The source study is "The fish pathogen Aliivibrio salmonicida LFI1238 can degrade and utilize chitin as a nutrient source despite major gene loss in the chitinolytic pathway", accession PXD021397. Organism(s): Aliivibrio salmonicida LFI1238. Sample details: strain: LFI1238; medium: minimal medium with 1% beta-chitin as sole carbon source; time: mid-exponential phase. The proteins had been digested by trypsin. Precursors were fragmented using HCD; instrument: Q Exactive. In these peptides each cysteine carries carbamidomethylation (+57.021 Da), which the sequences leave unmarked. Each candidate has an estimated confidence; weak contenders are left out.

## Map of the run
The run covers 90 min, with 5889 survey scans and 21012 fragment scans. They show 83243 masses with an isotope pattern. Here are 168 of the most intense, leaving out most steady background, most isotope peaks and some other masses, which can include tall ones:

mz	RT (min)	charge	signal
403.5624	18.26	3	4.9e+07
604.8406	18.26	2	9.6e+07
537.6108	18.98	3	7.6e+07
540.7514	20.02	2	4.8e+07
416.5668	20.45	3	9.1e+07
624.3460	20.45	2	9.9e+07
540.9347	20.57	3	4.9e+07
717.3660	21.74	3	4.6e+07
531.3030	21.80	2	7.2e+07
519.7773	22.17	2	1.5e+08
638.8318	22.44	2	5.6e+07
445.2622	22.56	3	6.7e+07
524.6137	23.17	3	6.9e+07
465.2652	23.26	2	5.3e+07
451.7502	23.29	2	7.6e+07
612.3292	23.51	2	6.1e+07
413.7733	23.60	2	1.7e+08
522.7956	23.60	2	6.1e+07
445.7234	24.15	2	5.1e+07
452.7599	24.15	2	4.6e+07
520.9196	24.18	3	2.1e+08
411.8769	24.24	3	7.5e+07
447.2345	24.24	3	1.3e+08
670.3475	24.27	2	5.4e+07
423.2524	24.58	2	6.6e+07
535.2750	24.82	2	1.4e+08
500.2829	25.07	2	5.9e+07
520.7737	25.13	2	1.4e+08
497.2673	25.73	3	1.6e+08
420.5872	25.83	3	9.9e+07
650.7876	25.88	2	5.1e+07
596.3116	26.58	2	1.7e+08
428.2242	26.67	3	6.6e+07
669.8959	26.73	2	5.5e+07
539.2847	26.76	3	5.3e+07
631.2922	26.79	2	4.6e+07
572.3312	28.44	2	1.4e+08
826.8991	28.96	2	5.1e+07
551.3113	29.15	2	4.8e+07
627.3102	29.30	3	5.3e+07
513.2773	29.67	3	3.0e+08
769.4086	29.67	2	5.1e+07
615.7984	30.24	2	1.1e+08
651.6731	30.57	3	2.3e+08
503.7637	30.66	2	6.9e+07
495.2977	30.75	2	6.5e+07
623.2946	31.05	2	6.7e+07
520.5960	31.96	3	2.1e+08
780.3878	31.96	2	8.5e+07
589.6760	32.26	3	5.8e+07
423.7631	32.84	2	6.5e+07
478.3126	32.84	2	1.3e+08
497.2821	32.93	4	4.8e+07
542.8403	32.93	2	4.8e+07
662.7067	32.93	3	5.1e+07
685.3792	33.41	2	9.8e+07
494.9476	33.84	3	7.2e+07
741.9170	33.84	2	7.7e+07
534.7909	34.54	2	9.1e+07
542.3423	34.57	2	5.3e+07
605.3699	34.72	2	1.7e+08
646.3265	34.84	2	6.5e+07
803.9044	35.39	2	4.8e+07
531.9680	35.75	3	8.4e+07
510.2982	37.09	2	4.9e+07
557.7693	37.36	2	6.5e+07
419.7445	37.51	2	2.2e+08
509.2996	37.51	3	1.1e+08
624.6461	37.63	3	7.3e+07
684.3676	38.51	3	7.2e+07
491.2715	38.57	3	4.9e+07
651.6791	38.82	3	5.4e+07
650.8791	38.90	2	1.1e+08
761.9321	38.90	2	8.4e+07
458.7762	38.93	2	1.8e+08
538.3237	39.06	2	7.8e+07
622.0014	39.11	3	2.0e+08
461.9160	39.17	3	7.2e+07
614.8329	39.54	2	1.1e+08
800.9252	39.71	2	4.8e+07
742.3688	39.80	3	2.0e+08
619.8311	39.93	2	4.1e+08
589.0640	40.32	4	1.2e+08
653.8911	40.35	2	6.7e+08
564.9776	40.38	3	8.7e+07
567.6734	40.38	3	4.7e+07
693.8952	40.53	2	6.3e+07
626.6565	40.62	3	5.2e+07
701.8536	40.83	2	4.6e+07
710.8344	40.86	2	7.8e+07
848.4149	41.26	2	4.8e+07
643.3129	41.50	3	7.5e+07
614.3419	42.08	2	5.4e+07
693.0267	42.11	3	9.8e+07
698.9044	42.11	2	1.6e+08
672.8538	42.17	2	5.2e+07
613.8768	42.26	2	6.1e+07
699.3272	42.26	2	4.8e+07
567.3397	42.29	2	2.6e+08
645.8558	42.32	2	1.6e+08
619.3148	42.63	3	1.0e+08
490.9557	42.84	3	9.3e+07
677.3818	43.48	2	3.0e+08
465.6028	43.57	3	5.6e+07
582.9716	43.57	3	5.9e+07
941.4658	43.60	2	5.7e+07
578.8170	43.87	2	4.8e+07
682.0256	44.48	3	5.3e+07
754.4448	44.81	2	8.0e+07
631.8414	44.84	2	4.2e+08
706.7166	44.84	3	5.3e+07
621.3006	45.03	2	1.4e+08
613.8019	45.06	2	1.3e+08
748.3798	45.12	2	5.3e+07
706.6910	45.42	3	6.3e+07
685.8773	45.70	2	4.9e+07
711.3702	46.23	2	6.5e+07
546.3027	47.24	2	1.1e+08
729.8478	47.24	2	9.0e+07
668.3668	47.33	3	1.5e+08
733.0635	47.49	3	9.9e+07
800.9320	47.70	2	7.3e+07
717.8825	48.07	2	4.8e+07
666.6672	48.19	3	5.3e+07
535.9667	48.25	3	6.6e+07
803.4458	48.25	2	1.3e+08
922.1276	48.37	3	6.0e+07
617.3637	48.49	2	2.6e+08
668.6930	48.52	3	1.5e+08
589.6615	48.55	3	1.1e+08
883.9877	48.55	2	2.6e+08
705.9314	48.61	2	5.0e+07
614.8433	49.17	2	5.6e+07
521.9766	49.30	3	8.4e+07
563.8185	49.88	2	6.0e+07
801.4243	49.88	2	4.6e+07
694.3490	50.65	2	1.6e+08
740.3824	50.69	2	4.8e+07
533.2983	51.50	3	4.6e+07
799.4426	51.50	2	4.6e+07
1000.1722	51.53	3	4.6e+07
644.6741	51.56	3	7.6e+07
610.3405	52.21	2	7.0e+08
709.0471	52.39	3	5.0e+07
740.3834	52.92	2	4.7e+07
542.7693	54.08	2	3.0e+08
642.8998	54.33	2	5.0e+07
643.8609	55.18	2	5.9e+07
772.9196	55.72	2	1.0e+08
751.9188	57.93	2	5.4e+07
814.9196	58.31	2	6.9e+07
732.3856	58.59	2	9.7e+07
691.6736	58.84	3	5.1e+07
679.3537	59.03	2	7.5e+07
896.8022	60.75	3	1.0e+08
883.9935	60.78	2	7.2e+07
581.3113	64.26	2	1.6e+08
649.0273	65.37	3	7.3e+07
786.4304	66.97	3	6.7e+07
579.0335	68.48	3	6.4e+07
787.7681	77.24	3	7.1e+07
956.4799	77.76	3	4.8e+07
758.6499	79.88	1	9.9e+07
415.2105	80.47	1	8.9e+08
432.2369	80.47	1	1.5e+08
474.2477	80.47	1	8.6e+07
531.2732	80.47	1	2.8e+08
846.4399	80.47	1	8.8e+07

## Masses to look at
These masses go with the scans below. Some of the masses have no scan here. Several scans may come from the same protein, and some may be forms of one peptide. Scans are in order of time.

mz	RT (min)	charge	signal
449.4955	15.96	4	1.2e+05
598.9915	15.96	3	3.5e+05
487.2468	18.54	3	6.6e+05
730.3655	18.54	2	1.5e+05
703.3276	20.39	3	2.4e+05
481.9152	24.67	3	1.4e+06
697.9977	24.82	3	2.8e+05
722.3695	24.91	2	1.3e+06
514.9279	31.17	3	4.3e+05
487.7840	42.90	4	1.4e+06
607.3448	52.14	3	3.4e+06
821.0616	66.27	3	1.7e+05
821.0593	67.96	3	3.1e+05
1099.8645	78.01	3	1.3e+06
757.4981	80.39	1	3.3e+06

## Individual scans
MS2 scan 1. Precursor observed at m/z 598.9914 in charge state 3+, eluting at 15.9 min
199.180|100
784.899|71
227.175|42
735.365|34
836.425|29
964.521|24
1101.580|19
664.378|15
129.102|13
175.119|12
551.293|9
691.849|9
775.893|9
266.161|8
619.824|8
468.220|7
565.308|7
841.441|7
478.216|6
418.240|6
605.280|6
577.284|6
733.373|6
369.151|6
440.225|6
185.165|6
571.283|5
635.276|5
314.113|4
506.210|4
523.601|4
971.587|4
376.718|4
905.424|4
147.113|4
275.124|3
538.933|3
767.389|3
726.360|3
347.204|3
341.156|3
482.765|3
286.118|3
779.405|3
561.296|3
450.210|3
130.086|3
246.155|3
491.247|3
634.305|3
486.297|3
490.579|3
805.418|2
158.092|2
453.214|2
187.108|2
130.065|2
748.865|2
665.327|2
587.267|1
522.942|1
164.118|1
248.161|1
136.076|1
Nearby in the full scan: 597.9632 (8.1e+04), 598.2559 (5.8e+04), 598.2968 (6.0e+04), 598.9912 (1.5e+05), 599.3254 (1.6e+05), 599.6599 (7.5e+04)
Fragment annotation: 175.119 = y1; 246.155 = y2; 347.204 = y3; 418.240 = y4; 565.308 = y5; 664.378 = y6; 779.405 = y7; 836.425 = y8; 964.521 = y9; 482.765 = y9++; 1101.580 = y10; 551.293 = y10++; 619.824 = y11++; 691.849 = y13++; 735.365 = y14++; 490.579 = y14+++; 784.899 = y15++; 523.601 = y15+++; 841.441 = y16++; 561.296 = y16+++; 227.175 = b2; 158.092 = y1-NH3; 726.360 = y14-H2O++; 775.893 = y15-H2O++; 199.180 = a2; 187.108 = int. VS; 266.161 = int. HK; 275.124 = int. HH; 369.151 = int. SGSH
Interpretation: LIVSGSHHKGDVFATAR
Estimated confidence: 99%
Alternative assignments: n/a

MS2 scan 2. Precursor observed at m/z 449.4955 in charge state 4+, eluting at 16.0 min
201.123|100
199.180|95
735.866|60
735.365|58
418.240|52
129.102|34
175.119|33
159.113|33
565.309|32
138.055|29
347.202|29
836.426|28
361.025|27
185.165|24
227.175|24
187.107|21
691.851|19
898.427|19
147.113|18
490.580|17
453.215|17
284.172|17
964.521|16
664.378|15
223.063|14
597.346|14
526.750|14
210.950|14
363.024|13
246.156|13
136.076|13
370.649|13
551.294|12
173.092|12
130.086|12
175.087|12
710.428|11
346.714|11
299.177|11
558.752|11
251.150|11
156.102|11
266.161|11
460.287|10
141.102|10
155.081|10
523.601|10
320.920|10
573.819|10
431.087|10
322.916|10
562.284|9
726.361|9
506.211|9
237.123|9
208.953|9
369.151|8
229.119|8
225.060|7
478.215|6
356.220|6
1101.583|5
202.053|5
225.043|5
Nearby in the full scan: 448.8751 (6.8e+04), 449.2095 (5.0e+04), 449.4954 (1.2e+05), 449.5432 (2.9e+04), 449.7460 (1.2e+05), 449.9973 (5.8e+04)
The same neutral mass as scan 1, in a different charge state and at about the same time. Shared peaks include scan 1's y8, y9, y10, y10++, y13++, y14++, y14+++ and y15+++.
Fragment annotation: 175.119 = y1; 246.156 = y2; 347.202 = y3; 418.240 = y4; 565.309 = y5; 664.378 = y6; 836.426 = y8; 964.521 = y9; 1101.583 = y10; 551.294 = y10++; 691.851 = y13++; 735.365 = y14++; 490.580 = y14+++; 523.601 = y15+++; 227.175 = b2; 726.361 = y14-H2O++; 199.180 = a2; 369.151 = int. SGSH; 735.866 = y14++ isotope
Interpretation: LIVSGSHHKGDVFATAR
Estimated confidence: 99%
Alternative assignments: n/a

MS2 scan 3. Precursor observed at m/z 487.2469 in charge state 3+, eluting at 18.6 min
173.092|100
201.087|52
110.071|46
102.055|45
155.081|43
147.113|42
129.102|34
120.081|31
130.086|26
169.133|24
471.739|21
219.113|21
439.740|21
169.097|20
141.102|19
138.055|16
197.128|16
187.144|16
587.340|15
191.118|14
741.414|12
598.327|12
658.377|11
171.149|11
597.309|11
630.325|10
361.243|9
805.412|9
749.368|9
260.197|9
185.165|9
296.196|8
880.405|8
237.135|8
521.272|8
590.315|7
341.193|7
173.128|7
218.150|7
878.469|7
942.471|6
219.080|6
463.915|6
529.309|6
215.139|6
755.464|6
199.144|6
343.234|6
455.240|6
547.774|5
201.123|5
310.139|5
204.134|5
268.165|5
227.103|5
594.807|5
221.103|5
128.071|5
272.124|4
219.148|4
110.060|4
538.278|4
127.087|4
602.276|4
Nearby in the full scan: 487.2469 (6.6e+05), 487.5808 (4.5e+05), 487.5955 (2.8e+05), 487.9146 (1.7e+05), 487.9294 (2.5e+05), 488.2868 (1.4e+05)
Fragment annotation: 147.113 = y1; 260.197 = y2; 361.243 = y3; 587.340 = y5; 658.377 = y6; 805.412 = y7; 942.471 = y8; 471.739 = y8++; 521.272 = y9++; 594.807 = y10++; 630.325 = y11++; 201.087 = b2; 272.124 = b3; 129.102 = y1-H2O; 130.086 = y1-NH3; 343.234 = y3-H2O; 237.135 = y4-NH3++; 741.414 = y7-CH4SO; 878.469 = y8-CH4SO; 439.740 = y8-CH4SO++; 598.327 = y11-CH4SO++; 173.092 = a2; 187.144 = int. TL-CO; 191.118 = int. AF-CO; 197.128 = int. TL-H2O; 215.139 = int. TL; 219.080 = int. M(+15.99)A; 219.113 = int. AF; 227.103 = int. PE; 455.240 = int. AFVH; 102.055 = imm. E; 110.071 = imm. H; 120.081 = imm. F
Interpretation: AEAFVHM(+15.99)APETLK
Estimated confidence: 99%
Alternative assignments: n/a
Another precursor seems to contribute: APVVTIMGHVDHGK, 3+, precursor 487.59. Ions: 169.097 = b2; 204.134 = y2; 268.165 = b3; 341.193 = y3; 749.368 = y7; 880.405 = y8

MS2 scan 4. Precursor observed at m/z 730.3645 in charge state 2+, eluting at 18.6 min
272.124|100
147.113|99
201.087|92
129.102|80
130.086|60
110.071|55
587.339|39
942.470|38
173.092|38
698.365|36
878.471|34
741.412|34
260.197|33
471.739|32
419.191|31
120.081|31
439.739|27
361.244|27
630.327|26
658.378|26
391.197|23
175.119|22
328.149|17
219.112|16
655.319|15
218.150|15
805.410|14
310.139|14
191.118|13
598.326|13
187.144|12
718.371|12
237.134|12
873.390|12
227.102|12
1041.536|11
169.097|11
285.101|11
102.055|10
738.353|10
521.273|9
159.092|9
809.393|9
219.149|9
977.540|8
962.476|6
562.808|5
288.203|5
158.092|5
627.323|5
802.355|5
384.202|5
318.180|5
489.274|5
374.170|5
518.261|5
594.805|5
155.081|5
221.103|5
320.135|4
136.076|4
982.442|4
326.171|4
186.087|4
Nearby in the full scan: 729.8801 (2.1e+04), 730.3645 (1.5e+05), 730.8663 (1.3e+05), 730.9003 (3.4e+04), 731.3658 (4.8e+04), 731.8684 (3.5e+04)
Same neutral mass as scan 3, in a different charge state and at about the same time. The peaks in common include that scan's y5, y6, y7, y8, y8++, y9++, y10++ and y11++.
Fragment annotation: 147.113 = y1; 260.197 = y2; 361.244 = y3; 587.339 = y5; 658.378 = y6; 805.410 = y7; 942.470 = y8; 471.739 = y8++; 1041.536 = y9; 521.273 = y9++; 594.805 = y10++; 630.327 = y11++; 201.087 = b2; 272.124 = b3; 419.191 = b4; 518.261 = b5; 655.319 = b6; 802.355 = b7; 873.390 = b8; 129.102 = y1-H2O; 130.086 = y1-NH3; 741.412 = y7-CH4SO; 878.471 = y8-CH4SO; 439.739 = y8-CH4SO++; 977.540 = y9-CH4SO; 489.274 = y9-CH4SO++; 562.808 = y10-CH4SO++; 598.326 = y11-CH4SO++; 738.353 = b7-CH4SO; 809.393 = b8-CH4SO; 173.092 = a2; 391.197 = a4; 627.323 = a6; 698.365 = precursor-CH4SO++; 169.097 = int. AP; 191.118 = int. AF-CO; 219.112 = int. AF; 227.102 = int. PE; 237.134 = int. VH; 285.101 = int. HM(+15.99); 310.139 = int. PET-H2O; 318.180 = int. AFV; 328.149 = int. PET; 384.202 = int. FVH; 102.055 = imm. E; 110.071 = imm. H; 120.081 = imm. F
Interpretation: AEAFVHM(+15.99)APETLK
Estimated confidence: 99%
Alternative assignments: n/a

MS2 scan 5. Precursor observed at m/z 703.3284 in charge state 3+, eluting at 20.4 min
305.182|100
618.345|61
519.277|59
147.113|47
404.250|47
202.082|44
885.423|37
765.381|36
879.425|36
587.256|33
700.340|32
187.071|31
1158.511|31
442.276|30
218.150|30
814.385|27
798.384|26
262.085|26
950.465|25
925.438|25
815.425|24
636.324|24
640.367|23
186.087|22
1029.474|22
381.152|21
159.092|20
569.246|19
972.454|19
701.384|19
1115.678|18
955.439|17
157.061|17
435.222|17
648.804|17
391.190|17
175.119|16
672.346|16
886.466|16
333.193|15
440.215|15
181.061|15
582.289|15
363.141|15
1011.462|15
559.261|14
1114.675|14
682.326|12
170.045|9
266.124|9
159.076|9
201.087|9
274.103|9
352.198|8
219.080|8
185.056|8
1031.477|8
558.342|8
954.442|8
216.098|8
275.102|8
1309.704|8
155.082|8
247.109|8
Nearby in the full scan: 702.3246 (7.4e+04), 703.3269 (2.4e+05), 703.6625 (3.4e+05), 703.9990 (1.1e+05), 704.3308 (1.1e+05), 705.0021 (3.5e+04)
Fragment annotation: 147.113 = y1; 218.150 = y2; 305.182 = y3; 404.250 = y4; 519.277 = y5; 618.345 = y6; 765.381 = y7; 879.425 = y8; 440.215 = y8++; 950.465 = y9; 202.082 = b2; 587.256 = b5; 700.340 = b6; 814.385 = b7; 885.423 = b8; 972.454 = b9; 1029.474 = b10; 1158.511 = b11; 701.384 = y7-CH4SO; 815.425 = y8-CH4SO; 886.466 = y9-CH4SO; 185.056 = b2-NH3; 569.246 = b5-H2O; 682.326 = b6-H2O; 954.442 = b9-H2O; 1011.462 = b10-H2O; 559.261 = a5; 672.346 = a6; 159.076 = int. AS; 186.087 = int. NA; 187.071 = int. GE; 201.087 = int. EA; 216.098 = int. ASG; 247.109 = int. M(+15.99)V; 262.085 = int. NM(+15.99); 274.103 = int. SGE; 352.198 = int. THI
Interpretation: SNFTHINASGEANM(+15.99)VDVSAK
Estimated confidence: 99%
Alternative assignments: n/a

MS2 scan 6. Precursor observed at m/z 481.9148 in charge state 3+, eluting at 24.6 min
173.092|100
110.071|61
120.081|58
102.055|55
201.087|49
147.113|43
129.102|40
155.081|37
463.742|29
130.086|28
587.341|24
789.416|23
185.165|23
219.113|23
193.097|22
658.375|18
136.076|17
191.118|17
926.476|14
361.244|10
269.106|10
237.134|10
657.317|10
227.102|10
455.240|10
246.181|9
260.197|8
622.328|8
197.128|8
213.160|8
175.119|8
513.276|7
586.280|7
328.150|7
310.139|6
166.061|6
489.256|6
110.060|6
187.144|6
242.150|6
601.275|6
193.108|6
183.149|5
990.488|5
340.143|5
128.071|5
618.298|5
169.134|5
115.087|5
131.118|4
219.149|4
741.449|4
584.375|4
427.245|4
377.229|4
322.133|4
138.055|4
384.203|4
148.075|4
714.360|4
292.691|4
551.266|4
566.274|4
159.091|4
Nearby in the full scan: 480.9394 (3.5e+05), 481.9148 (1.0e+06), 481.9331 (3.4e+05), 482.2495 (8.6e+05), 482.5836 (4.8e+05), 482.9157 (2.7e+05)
Compared with scan 4, this peptide measures about 15.99 Da lighter. Shared peaks include scan 4's b2, y1, y2, y3, y5 and y6. Moved by the same mass, divided by the ion's charge: scan 4's y7 to 789.416, y8 to 926.476, y8++ to 463.742, y9++ to 513.276, y11++ to 622.328.
Fragment annotation: 147.113 = y1; 260.197 = y2; 361.244 = y3; 587.341 = y5; 658.375 = y6; 789.416 = y7; 926.476 = y8; 463.742 = y8++; 513.276 = y9++; 622.328 = y11++; 201.087 = b2; 129.102 = y1-H2O; 130.086 = y1-NH3; 237.134 = y4-NH3++; 173.092 = a2; 191.118 = int. AF-CO; 219.113 = int. AF; 227.102 = int. PE; 269.106 = int. HM; 310.139 = int. PET-H2O; 328.150 = int. PET; 340.143 = int. HMA; 384.203 = int. FVH; 455.240 = int. AFVH; 102.055 = imm. E; 110.071 = imm. H; 120.081 = imm. F
Interpretation: AEAFVHMAPETLK
Estimated confidence: 99%
Alternative assignments: n/a

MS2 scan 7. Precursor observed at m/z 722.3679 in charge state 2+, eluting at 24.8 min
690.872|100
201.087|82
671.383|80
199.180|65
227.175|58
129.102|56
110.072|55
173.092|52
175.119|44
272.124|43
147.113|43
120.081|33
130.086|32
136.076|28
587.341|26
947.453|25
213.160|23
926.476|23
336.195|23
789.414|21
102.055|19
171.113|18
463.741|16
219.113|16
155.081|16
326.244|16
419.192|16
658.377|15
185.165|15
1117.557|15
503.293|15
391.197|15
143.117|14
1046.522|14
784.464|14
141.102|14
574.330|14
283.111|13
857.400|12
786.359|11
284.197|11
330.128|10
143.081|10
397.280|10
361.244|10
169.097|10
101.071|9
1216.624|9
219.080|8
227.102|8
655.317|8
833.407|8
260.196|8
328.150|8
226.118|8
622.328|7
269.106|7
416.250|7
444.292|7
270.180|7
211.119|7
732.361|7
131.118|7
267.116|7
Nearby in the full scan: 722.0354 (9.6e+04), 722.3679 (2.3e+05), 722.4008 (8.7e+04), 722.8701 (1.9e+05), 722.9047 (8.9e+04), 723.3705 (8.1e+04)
The same neutral mass as scan 6, at another charge and at about the same time. The peaks in common include scan 6's y2, y3, y5, y6, y7, y8, y8++ and y11++.
Fragment annotation: 147.113 = y1; 260.196 = y2; 361.244 = y3; 587.341 = y5; 658.377 = y6; 789.414 = y7; 926.476 = y8; 463.741 = y8++; 622.328 = y11++; 201.087 = b2; 272.124 = b3; 419.192 = b4; 655.317 = b6; 786.359 = b7; 857.400 = b8; 129.102 = y1-H2O; 130.086 = y1-NH3; 173.092 = a2; 391.197 = a4; 328.150 = int. PET; 102.055 = imm. E; 110.072 = imm. H; 120.081 = imm. F
Interpretation: AEAFVHMAPETLK
Estimated confidence: 99%
Alternative assignments: n/a
Another precursor seems to contribute: AEEYGSHDKTFILPAAGTVR, 3+, precursor 721.37. Ions: 175.119 = y1; 330.128 = b3; 503.293 = y5; 574.330 = y6; 671.383 = y7; 784.464 = y8

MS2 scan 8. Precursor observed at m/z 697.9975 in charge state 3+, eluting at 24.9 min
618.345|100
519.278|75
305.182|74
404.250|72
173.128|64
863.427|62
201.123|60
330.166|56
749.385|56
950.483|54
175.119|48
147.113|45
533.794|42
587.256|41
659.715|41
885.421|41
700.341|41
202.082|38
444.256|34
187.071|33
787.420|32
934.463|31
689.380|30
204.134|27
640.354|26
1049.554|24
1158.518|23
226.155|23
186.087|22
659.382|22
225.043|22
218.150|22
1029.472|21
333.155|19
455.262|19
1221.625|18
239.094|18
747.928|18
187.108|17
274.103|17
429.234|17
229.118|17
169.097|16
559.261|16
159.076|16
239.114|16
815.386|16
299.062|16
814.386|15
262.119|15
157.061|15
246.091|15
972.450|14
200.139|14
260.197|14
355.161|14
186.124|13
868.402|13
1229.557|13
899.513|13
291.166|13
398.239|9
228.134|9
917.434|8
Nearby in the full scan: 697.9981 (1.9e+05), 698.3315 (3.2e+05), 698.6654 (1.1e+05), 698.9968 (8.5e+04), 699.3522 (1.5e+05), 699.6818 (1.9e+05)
Relative to scan 5, this peptide measures about 15.99 Da lighter. The peaks in common include that scan's b10, b11, y1, y2, y3, y4, y5 and y6. Moved by the same mass: that scan's y7 to 749.385, y8 to 863.427, y9 to 934.463.
Fragment annotation: 147.113 = y1; 218.150 = y2; 305.182 = y3; 404.250 = y4; 519.278 = y5; 618.345 = y6; 749.385 = y7; 863.427 = y8; 934.463 = y9; 202.082 = b2; 587.256 = b5; 700.341 = b6; 814.386 = b7; 885.421 = b8; 972.450 = b9; 1029.472 = b10; 1158.518 = b11; 1229.557 = b12; 200.139 = y2-H2O; 201.123 = y2-NH3; 917.434 = y9-NH3; 868.402 = b8-NH3; 559.261 = a5; 159.076 = int. AS; 169.097 = int. VS-H2O; 186.087 = int. NA; 187.071 = int. GE; 187.108 = int. VS; 228.134 = int. IN; 239.114 = int. TH; 246.091 = int. NM; 262.119 = int. NF; 274.103 = int. SGE; 815.386 = b7 isotope
Interpretation: SNFTHINASGEANMVDVSAK
Estimated confidence: 99%
Alternative assignments: n/a
Another precursor seems to contribute: SLEVYFGRPTAR, 2+, precursor 698.37. Ions: 175.119 = y1; 330.166 = b3; 429.234 = b4; 444.256 = y4; 1221.625 = b11

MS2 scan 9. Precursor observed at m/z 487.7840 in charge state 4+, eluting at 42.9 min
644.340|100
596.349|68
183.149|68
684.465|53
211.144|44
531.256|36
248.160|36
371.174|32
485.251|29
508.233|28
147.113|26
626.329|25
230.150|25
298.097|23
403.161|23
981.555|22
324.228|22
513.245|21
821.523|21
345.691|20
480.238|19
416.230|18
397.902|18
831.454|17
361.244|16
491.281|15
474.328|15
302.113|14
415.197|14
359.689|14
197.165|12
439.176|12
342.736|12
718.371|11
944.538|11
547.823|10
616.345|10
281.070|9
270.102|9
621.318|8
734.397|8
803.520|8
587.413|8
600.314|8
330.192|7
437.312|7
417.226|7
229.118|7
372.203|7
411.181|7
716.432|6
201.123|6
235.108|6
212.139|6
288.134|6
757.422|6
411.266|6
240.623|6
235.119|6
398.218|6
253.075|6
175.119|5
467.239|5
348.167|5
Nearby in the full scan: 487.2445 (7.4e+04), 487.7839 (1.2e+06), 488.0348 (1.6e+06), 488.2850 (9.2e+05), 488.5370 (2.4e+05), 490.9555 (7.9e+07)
Fragment annotation: 147.113 = y1; 248.160 = y2; 361.244 = y3; 474.328 = y4; 587.413 = y5; 684.465 = y6; 342.736 = y6++; 821.523 = y7; 411.266 = y7++; 981.555 = y8; 491.281 = y8++; 547.823 = y9++; 596.349 = y10++; 397.902 = y10+++; 230.150 = b2; 416.230 = b3; 531.256 = b4; 644.340 = b5; 757.422 = b6; 803.520 = y7-H2O; 212.139 = b2-H2O; 398.218 = b3-H2O; 513.245 = b4-H2O; 626.329 = b5-H2O; 616.345 = a5; 183.149 = int. IP-CO; 201.123 = int. DL-CO; 211.144 = int. IP; 229.118 = int. DL; 235.119 = int. HP; 270.102 = int. CH-CO; 288.134 = int. TW; 298.097 = int. CH; 302.113 = int. WD; 324.228 = int. LIP; 371.174 = int. PLC; 403.161 = int. TWD; 411.181 = int. LCH; 415.197 = int. WDL; 437.312 = int. LIPL; 508.233 = int. PLCH; 718.371 = int. PLCHPL
Interpretation: KTWDLIPLCHPLLLTK
Estimated confidence: 99%
Alternative assignments: n/a

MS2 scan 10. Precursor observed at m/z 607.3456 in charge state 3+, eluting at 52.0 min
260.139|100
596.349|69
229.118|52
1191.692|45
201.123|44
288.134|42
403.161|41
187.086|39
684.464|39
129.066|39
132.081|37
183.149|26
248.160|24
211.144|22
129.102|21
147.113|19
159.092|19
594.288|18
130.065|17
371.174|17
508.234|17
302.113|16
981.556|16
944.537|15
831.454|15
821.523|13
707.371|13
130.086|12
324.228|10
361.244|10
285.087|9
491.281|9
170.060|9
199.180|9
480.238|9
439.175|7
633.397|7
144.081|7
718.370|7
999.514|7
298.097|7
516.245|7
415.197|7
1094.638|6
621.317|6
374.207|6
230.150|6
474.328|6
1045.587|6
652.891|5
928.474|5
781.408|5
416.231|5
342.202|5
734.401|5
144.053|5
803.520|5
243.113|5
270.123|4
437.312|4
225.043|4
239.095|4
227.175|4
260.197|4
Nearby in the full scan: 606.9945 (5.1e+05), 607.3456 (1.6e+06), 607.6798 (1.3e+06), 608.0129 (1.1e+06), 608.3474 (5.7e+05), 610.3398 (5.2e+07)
Against scan 9, the neutral mass is about 128.09 Da lighter. The peaks in common include that scan's y2, y3, y4, y6, y7, y8, y8++ and y10++. Moved by the same mass: that scan's b3 to 288.134 (b2 here), b4 to 403.161 (b3 here), b5 to 516.245 (b4 here).
Fragment annotation: 147.113 = y1; 248.160 = y2; 361.244 = y3; 474.328 = y4; 684.464 = y6; 821.523 = y7; 981.556 = y8; 491.281 = y8++; 1094.638 = y9; 1191.692 = y10; 596.349 = y10++; 652.891 = y11++; 288.134 = b2; 403.161 = b3; 516.245 = b4; 129.102 = y1-H2O; 130.086 = y1-NH3; 230.150 = y2-H2O; 803.520 = y7-H2O; 270.123 = b2-H2O; 260.139 = a2; 183.149 = int. IP-CO; 199.180 = int. LI-CO; 201.123 = int. DL-CO; 211.144 = int. IP; 227.175 = int. LI; 229.118 = int. DL; 298.097 = int. CH; 302.113 = int. WD; 324.228 = int. LIP; 342.202 = int. DLI; 371.174 = int. PLC; 415.197 = int. WDL; 437.312 = int. LIPL; 508.234 = int. PLCH; 718.370 = int. PLCHPL; 159.092 = imm. W
Interpretation: TWDLIPLCHPLLLTK
Estimated confidence: 99%
Alternative assignments: n/a

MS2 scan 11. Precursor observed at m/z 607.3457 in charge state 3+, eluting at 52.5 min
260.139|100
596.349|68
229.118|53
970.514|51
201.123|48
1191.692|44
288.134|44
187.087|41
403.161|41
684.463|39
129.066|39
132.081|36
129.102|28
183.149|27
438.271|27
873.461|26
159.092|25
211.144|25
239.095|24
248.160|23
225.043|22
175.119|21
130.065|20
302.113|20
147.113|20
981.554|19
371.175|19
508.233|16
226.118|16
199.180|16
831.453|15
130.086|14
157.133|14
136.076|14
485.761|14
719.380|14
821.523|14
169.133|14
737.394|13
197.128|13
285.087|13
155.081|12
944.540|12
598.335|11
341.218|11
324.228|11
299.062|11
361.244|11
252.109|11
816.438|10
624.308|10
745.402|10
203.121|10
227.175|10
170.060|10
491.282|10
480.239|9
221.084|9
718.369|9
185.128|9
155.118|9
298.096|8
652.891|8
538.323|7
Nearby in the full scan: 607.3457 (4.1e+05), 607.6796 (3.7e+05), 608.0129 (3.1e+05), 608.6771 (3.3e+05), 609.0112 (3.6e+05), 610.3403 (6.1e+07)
The same precursor as scan 10 and at about the same time. Shared peaks include that scan's y3, y6, y7, y8, y8++, y10, y10++ and y11++.
Fragment annotation: 147.113 = y1; 248.160 = y2; 361.244 = y3; 684.463 = y6; 821.523 = y7; 981.554 = y8; 491.282 = y8++; 1191.692 = y10; 596.349 = y10++; 652.891 = y11++; 288.134 = b2; 403.161 = b3; 129.102 = y1-H2O; 130.086 = y1-NH3; 260.139 = a2; 324.228 = int. LIP; 371.175 = int. PLC; 508.233 = int. PLCH; 718.369 = int. PLCHPL; 159.092 = imm. W
Interpretation: TWDLIPLCHPLLLTK
Estimated confidence: 99%
Alternative assignments: n/a

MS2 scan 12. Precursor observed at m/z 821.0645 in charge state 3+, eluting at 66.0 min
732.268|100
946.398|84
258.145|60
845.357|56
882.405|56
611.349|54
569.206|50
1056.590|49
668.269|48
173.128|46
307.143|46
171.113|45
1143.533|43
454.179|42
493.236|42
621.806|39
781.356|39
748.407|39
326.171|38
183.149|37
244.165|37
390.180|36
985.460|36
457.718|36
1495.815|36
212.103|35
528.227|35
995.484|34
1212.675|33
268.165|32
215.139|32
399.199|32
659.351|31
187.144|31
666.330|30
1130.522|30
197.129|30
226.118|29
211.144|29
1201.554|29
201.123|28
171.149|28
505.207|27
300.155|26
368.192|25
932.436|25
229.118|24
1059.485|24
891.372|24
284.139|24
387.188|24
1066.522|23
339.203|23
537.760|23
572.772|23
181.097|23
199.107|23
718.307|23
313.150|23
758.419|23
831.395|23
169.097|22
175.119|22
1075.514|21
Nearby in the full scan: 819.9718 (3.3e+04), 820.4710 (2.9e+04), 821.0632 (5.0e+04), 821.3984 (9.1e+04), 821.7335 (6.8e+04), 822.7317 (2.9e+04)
Fragment annotation: 307.143 = y2; 454.179 = y3; 569.206 = y4; 732.268 = y5; 845.357 = y6; 946.398 = y7; 1059.485 = y8; 1130.522 = y9; 1201.554 = y10; 258.145 = b3; 387.188 = b4; 718.307 = b7; 831.395 = b8; 932.436 = b9; 390.180 = y3-CH4SO; 505.207 = y4-CH4SO; 668.269 = y5-CH4SO; 781.356 = y6-CH4SO; 882.405 = y7-CH4SO; 995.484 = y8-CH4SO; 1066.522 = y9-CH4SO; 985.460 = b10-H2O; 1143.533 = b12-H2O
Interpretation: TGVEMEALTAASVAALTIYDM(+15.99)CK
Estimated confidence: 99%
Alternative assignments: n/a

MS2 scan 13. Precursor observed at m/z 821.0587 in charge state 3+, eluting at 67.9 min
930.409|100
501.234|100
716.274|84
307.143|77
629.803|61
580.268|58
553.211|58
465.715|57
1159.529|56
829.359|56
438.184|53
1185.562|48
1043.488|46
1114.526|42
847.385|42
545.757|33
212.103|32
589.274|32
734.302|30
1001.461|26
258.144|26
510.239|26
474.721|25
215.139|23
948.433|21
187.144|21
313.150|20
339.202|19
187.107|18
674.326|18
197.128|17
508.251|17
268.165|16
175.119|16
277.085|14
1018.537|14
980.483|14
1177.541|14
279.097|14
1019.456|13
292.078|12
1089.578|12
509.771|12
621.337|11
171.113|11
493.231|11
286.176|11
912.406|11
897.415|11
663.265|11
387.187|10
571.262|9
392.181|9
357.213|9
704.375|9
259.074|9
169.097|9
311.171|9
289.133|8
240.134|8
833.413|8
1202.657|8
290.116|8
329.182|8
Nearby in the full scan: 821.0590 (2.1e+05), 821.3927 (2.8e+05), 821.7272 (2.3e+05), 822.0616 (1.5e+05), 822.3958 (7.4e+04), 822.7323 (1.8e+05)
Same precursor as scan 12, but 2 min later. A modification may sit on another residue here, which would move the fragments between the two sites. Recurring here: scan 12's b3, b4 and y2.
Fragment annotation: 307.143 = y2; 438.184 = y3; 553.211 = y4; 716.274 = y5; 829.359 = y6; 930.409 = y7; 1043.488 = y8; 1114.526 = y9; 1185.562 = y10; 258.144 = b3; 387.187 = b4; 663.265 = b6; 734.302 = b7; 847.385 = b8; 948.433 = b9; 1177.541 = b12; 289.133 = y2-H2O; 290.116 = y2-NH3; 240.134 = b3-H2O; 1001.461 = b10-H2O; 1159.529 = b12-H2O; 169.097 = int. SV-H2O; 171.113 = int. VA; 187.107 = int. SV; 187.144 = int. LT-CO; 197.128 = int. LT-H2O; 215.139 = int. LT; 259.074 = int. EM(+15.99)-H2O; 268.165 = int. ALT-H2O; 277.085 = int. EM(+15.99); 279.097 = int. YD; 286.176 = int. ALT; 292.078 = int. MC; 329.182 = int. AASV; 357.213 = int. ALTA; 392.181 = int. IYD; 493.231 = int. TIYD
Interpretation: TGVEM(+15.99)EALTAASVAALTIYDMCK
Estimated confidence: 99%
Alternative assignments: n/a

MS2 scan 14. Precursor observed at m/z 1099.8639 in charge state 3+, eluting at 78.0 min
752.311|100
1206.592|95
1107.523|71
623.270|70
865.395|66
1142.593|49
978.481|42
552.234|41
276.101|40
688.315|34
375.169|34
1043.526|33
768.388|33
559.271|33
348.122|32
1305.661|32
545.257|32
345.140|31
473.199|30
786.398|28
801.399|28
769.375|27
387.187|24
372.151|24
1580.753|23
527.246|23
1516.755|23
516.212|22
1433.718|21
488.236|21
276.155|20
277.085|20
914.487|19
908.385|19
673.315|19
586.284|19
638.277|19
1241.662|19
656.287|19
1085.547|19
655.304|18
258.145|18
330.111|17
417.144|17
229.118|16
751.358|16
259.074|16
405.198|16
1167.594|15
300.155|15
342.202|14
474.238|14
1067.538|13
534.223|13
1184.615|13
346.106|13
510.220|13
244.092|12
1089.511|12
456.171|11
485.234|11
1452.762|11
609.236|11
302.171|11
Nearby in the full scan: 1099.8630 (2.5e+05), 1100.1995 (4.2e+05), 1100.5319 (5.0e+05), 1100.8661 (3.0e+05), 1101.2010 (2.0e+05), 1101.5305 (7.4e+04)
Fragment annotation: none made
Interpretation: no confident match

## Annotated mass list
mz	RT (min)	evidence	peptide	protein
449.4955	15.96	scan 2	LIVSGSHHKGDVFATAR	moaC
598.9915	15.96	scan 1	LIVSGSHHKGDVFATAR	moaC
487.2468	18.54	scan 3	AEAFVHM(+15.99)APETLK	moaC
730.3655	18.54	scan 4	AEAFVHM(+15.99)APETLK	moaC
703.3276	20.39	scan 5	SNFTHINASGEANM(+15.99)VDVSAK	moaC
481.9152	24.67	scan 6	AEAFVHMAPETLK	moaC
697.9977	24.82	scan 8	SNFTHINASGEANMVDVSAK	moaC
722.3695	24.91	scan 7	AEAFVHMAPETLK	moaC
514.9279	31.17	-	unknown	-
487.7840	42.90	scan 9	KTWDLIPLCHPLLLTK	moaC
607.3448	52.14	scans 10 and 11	TWDLIPLCHPLLLTK	moaC
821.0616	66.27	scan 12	TGVEMEALTAASVAALTIYDM(+15.99)CK	moaC
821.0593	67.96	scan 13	TGVEM(+15.99)EALTAASVAALTIYDMCK	moaC
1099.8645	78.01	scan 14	unknown	-
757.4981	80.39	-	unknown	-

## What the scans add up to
- Scans 1, 2, 3, 4, 5, 6, 7, 8, 9, 10, 11, 12 and 13: 6 peptides of Cyclic pyranopterin monophosphate synthase (moaC, B6EGI3). These scans cover residues 2-21, 30-59, 68-83 and 109-131 of its 159 residues.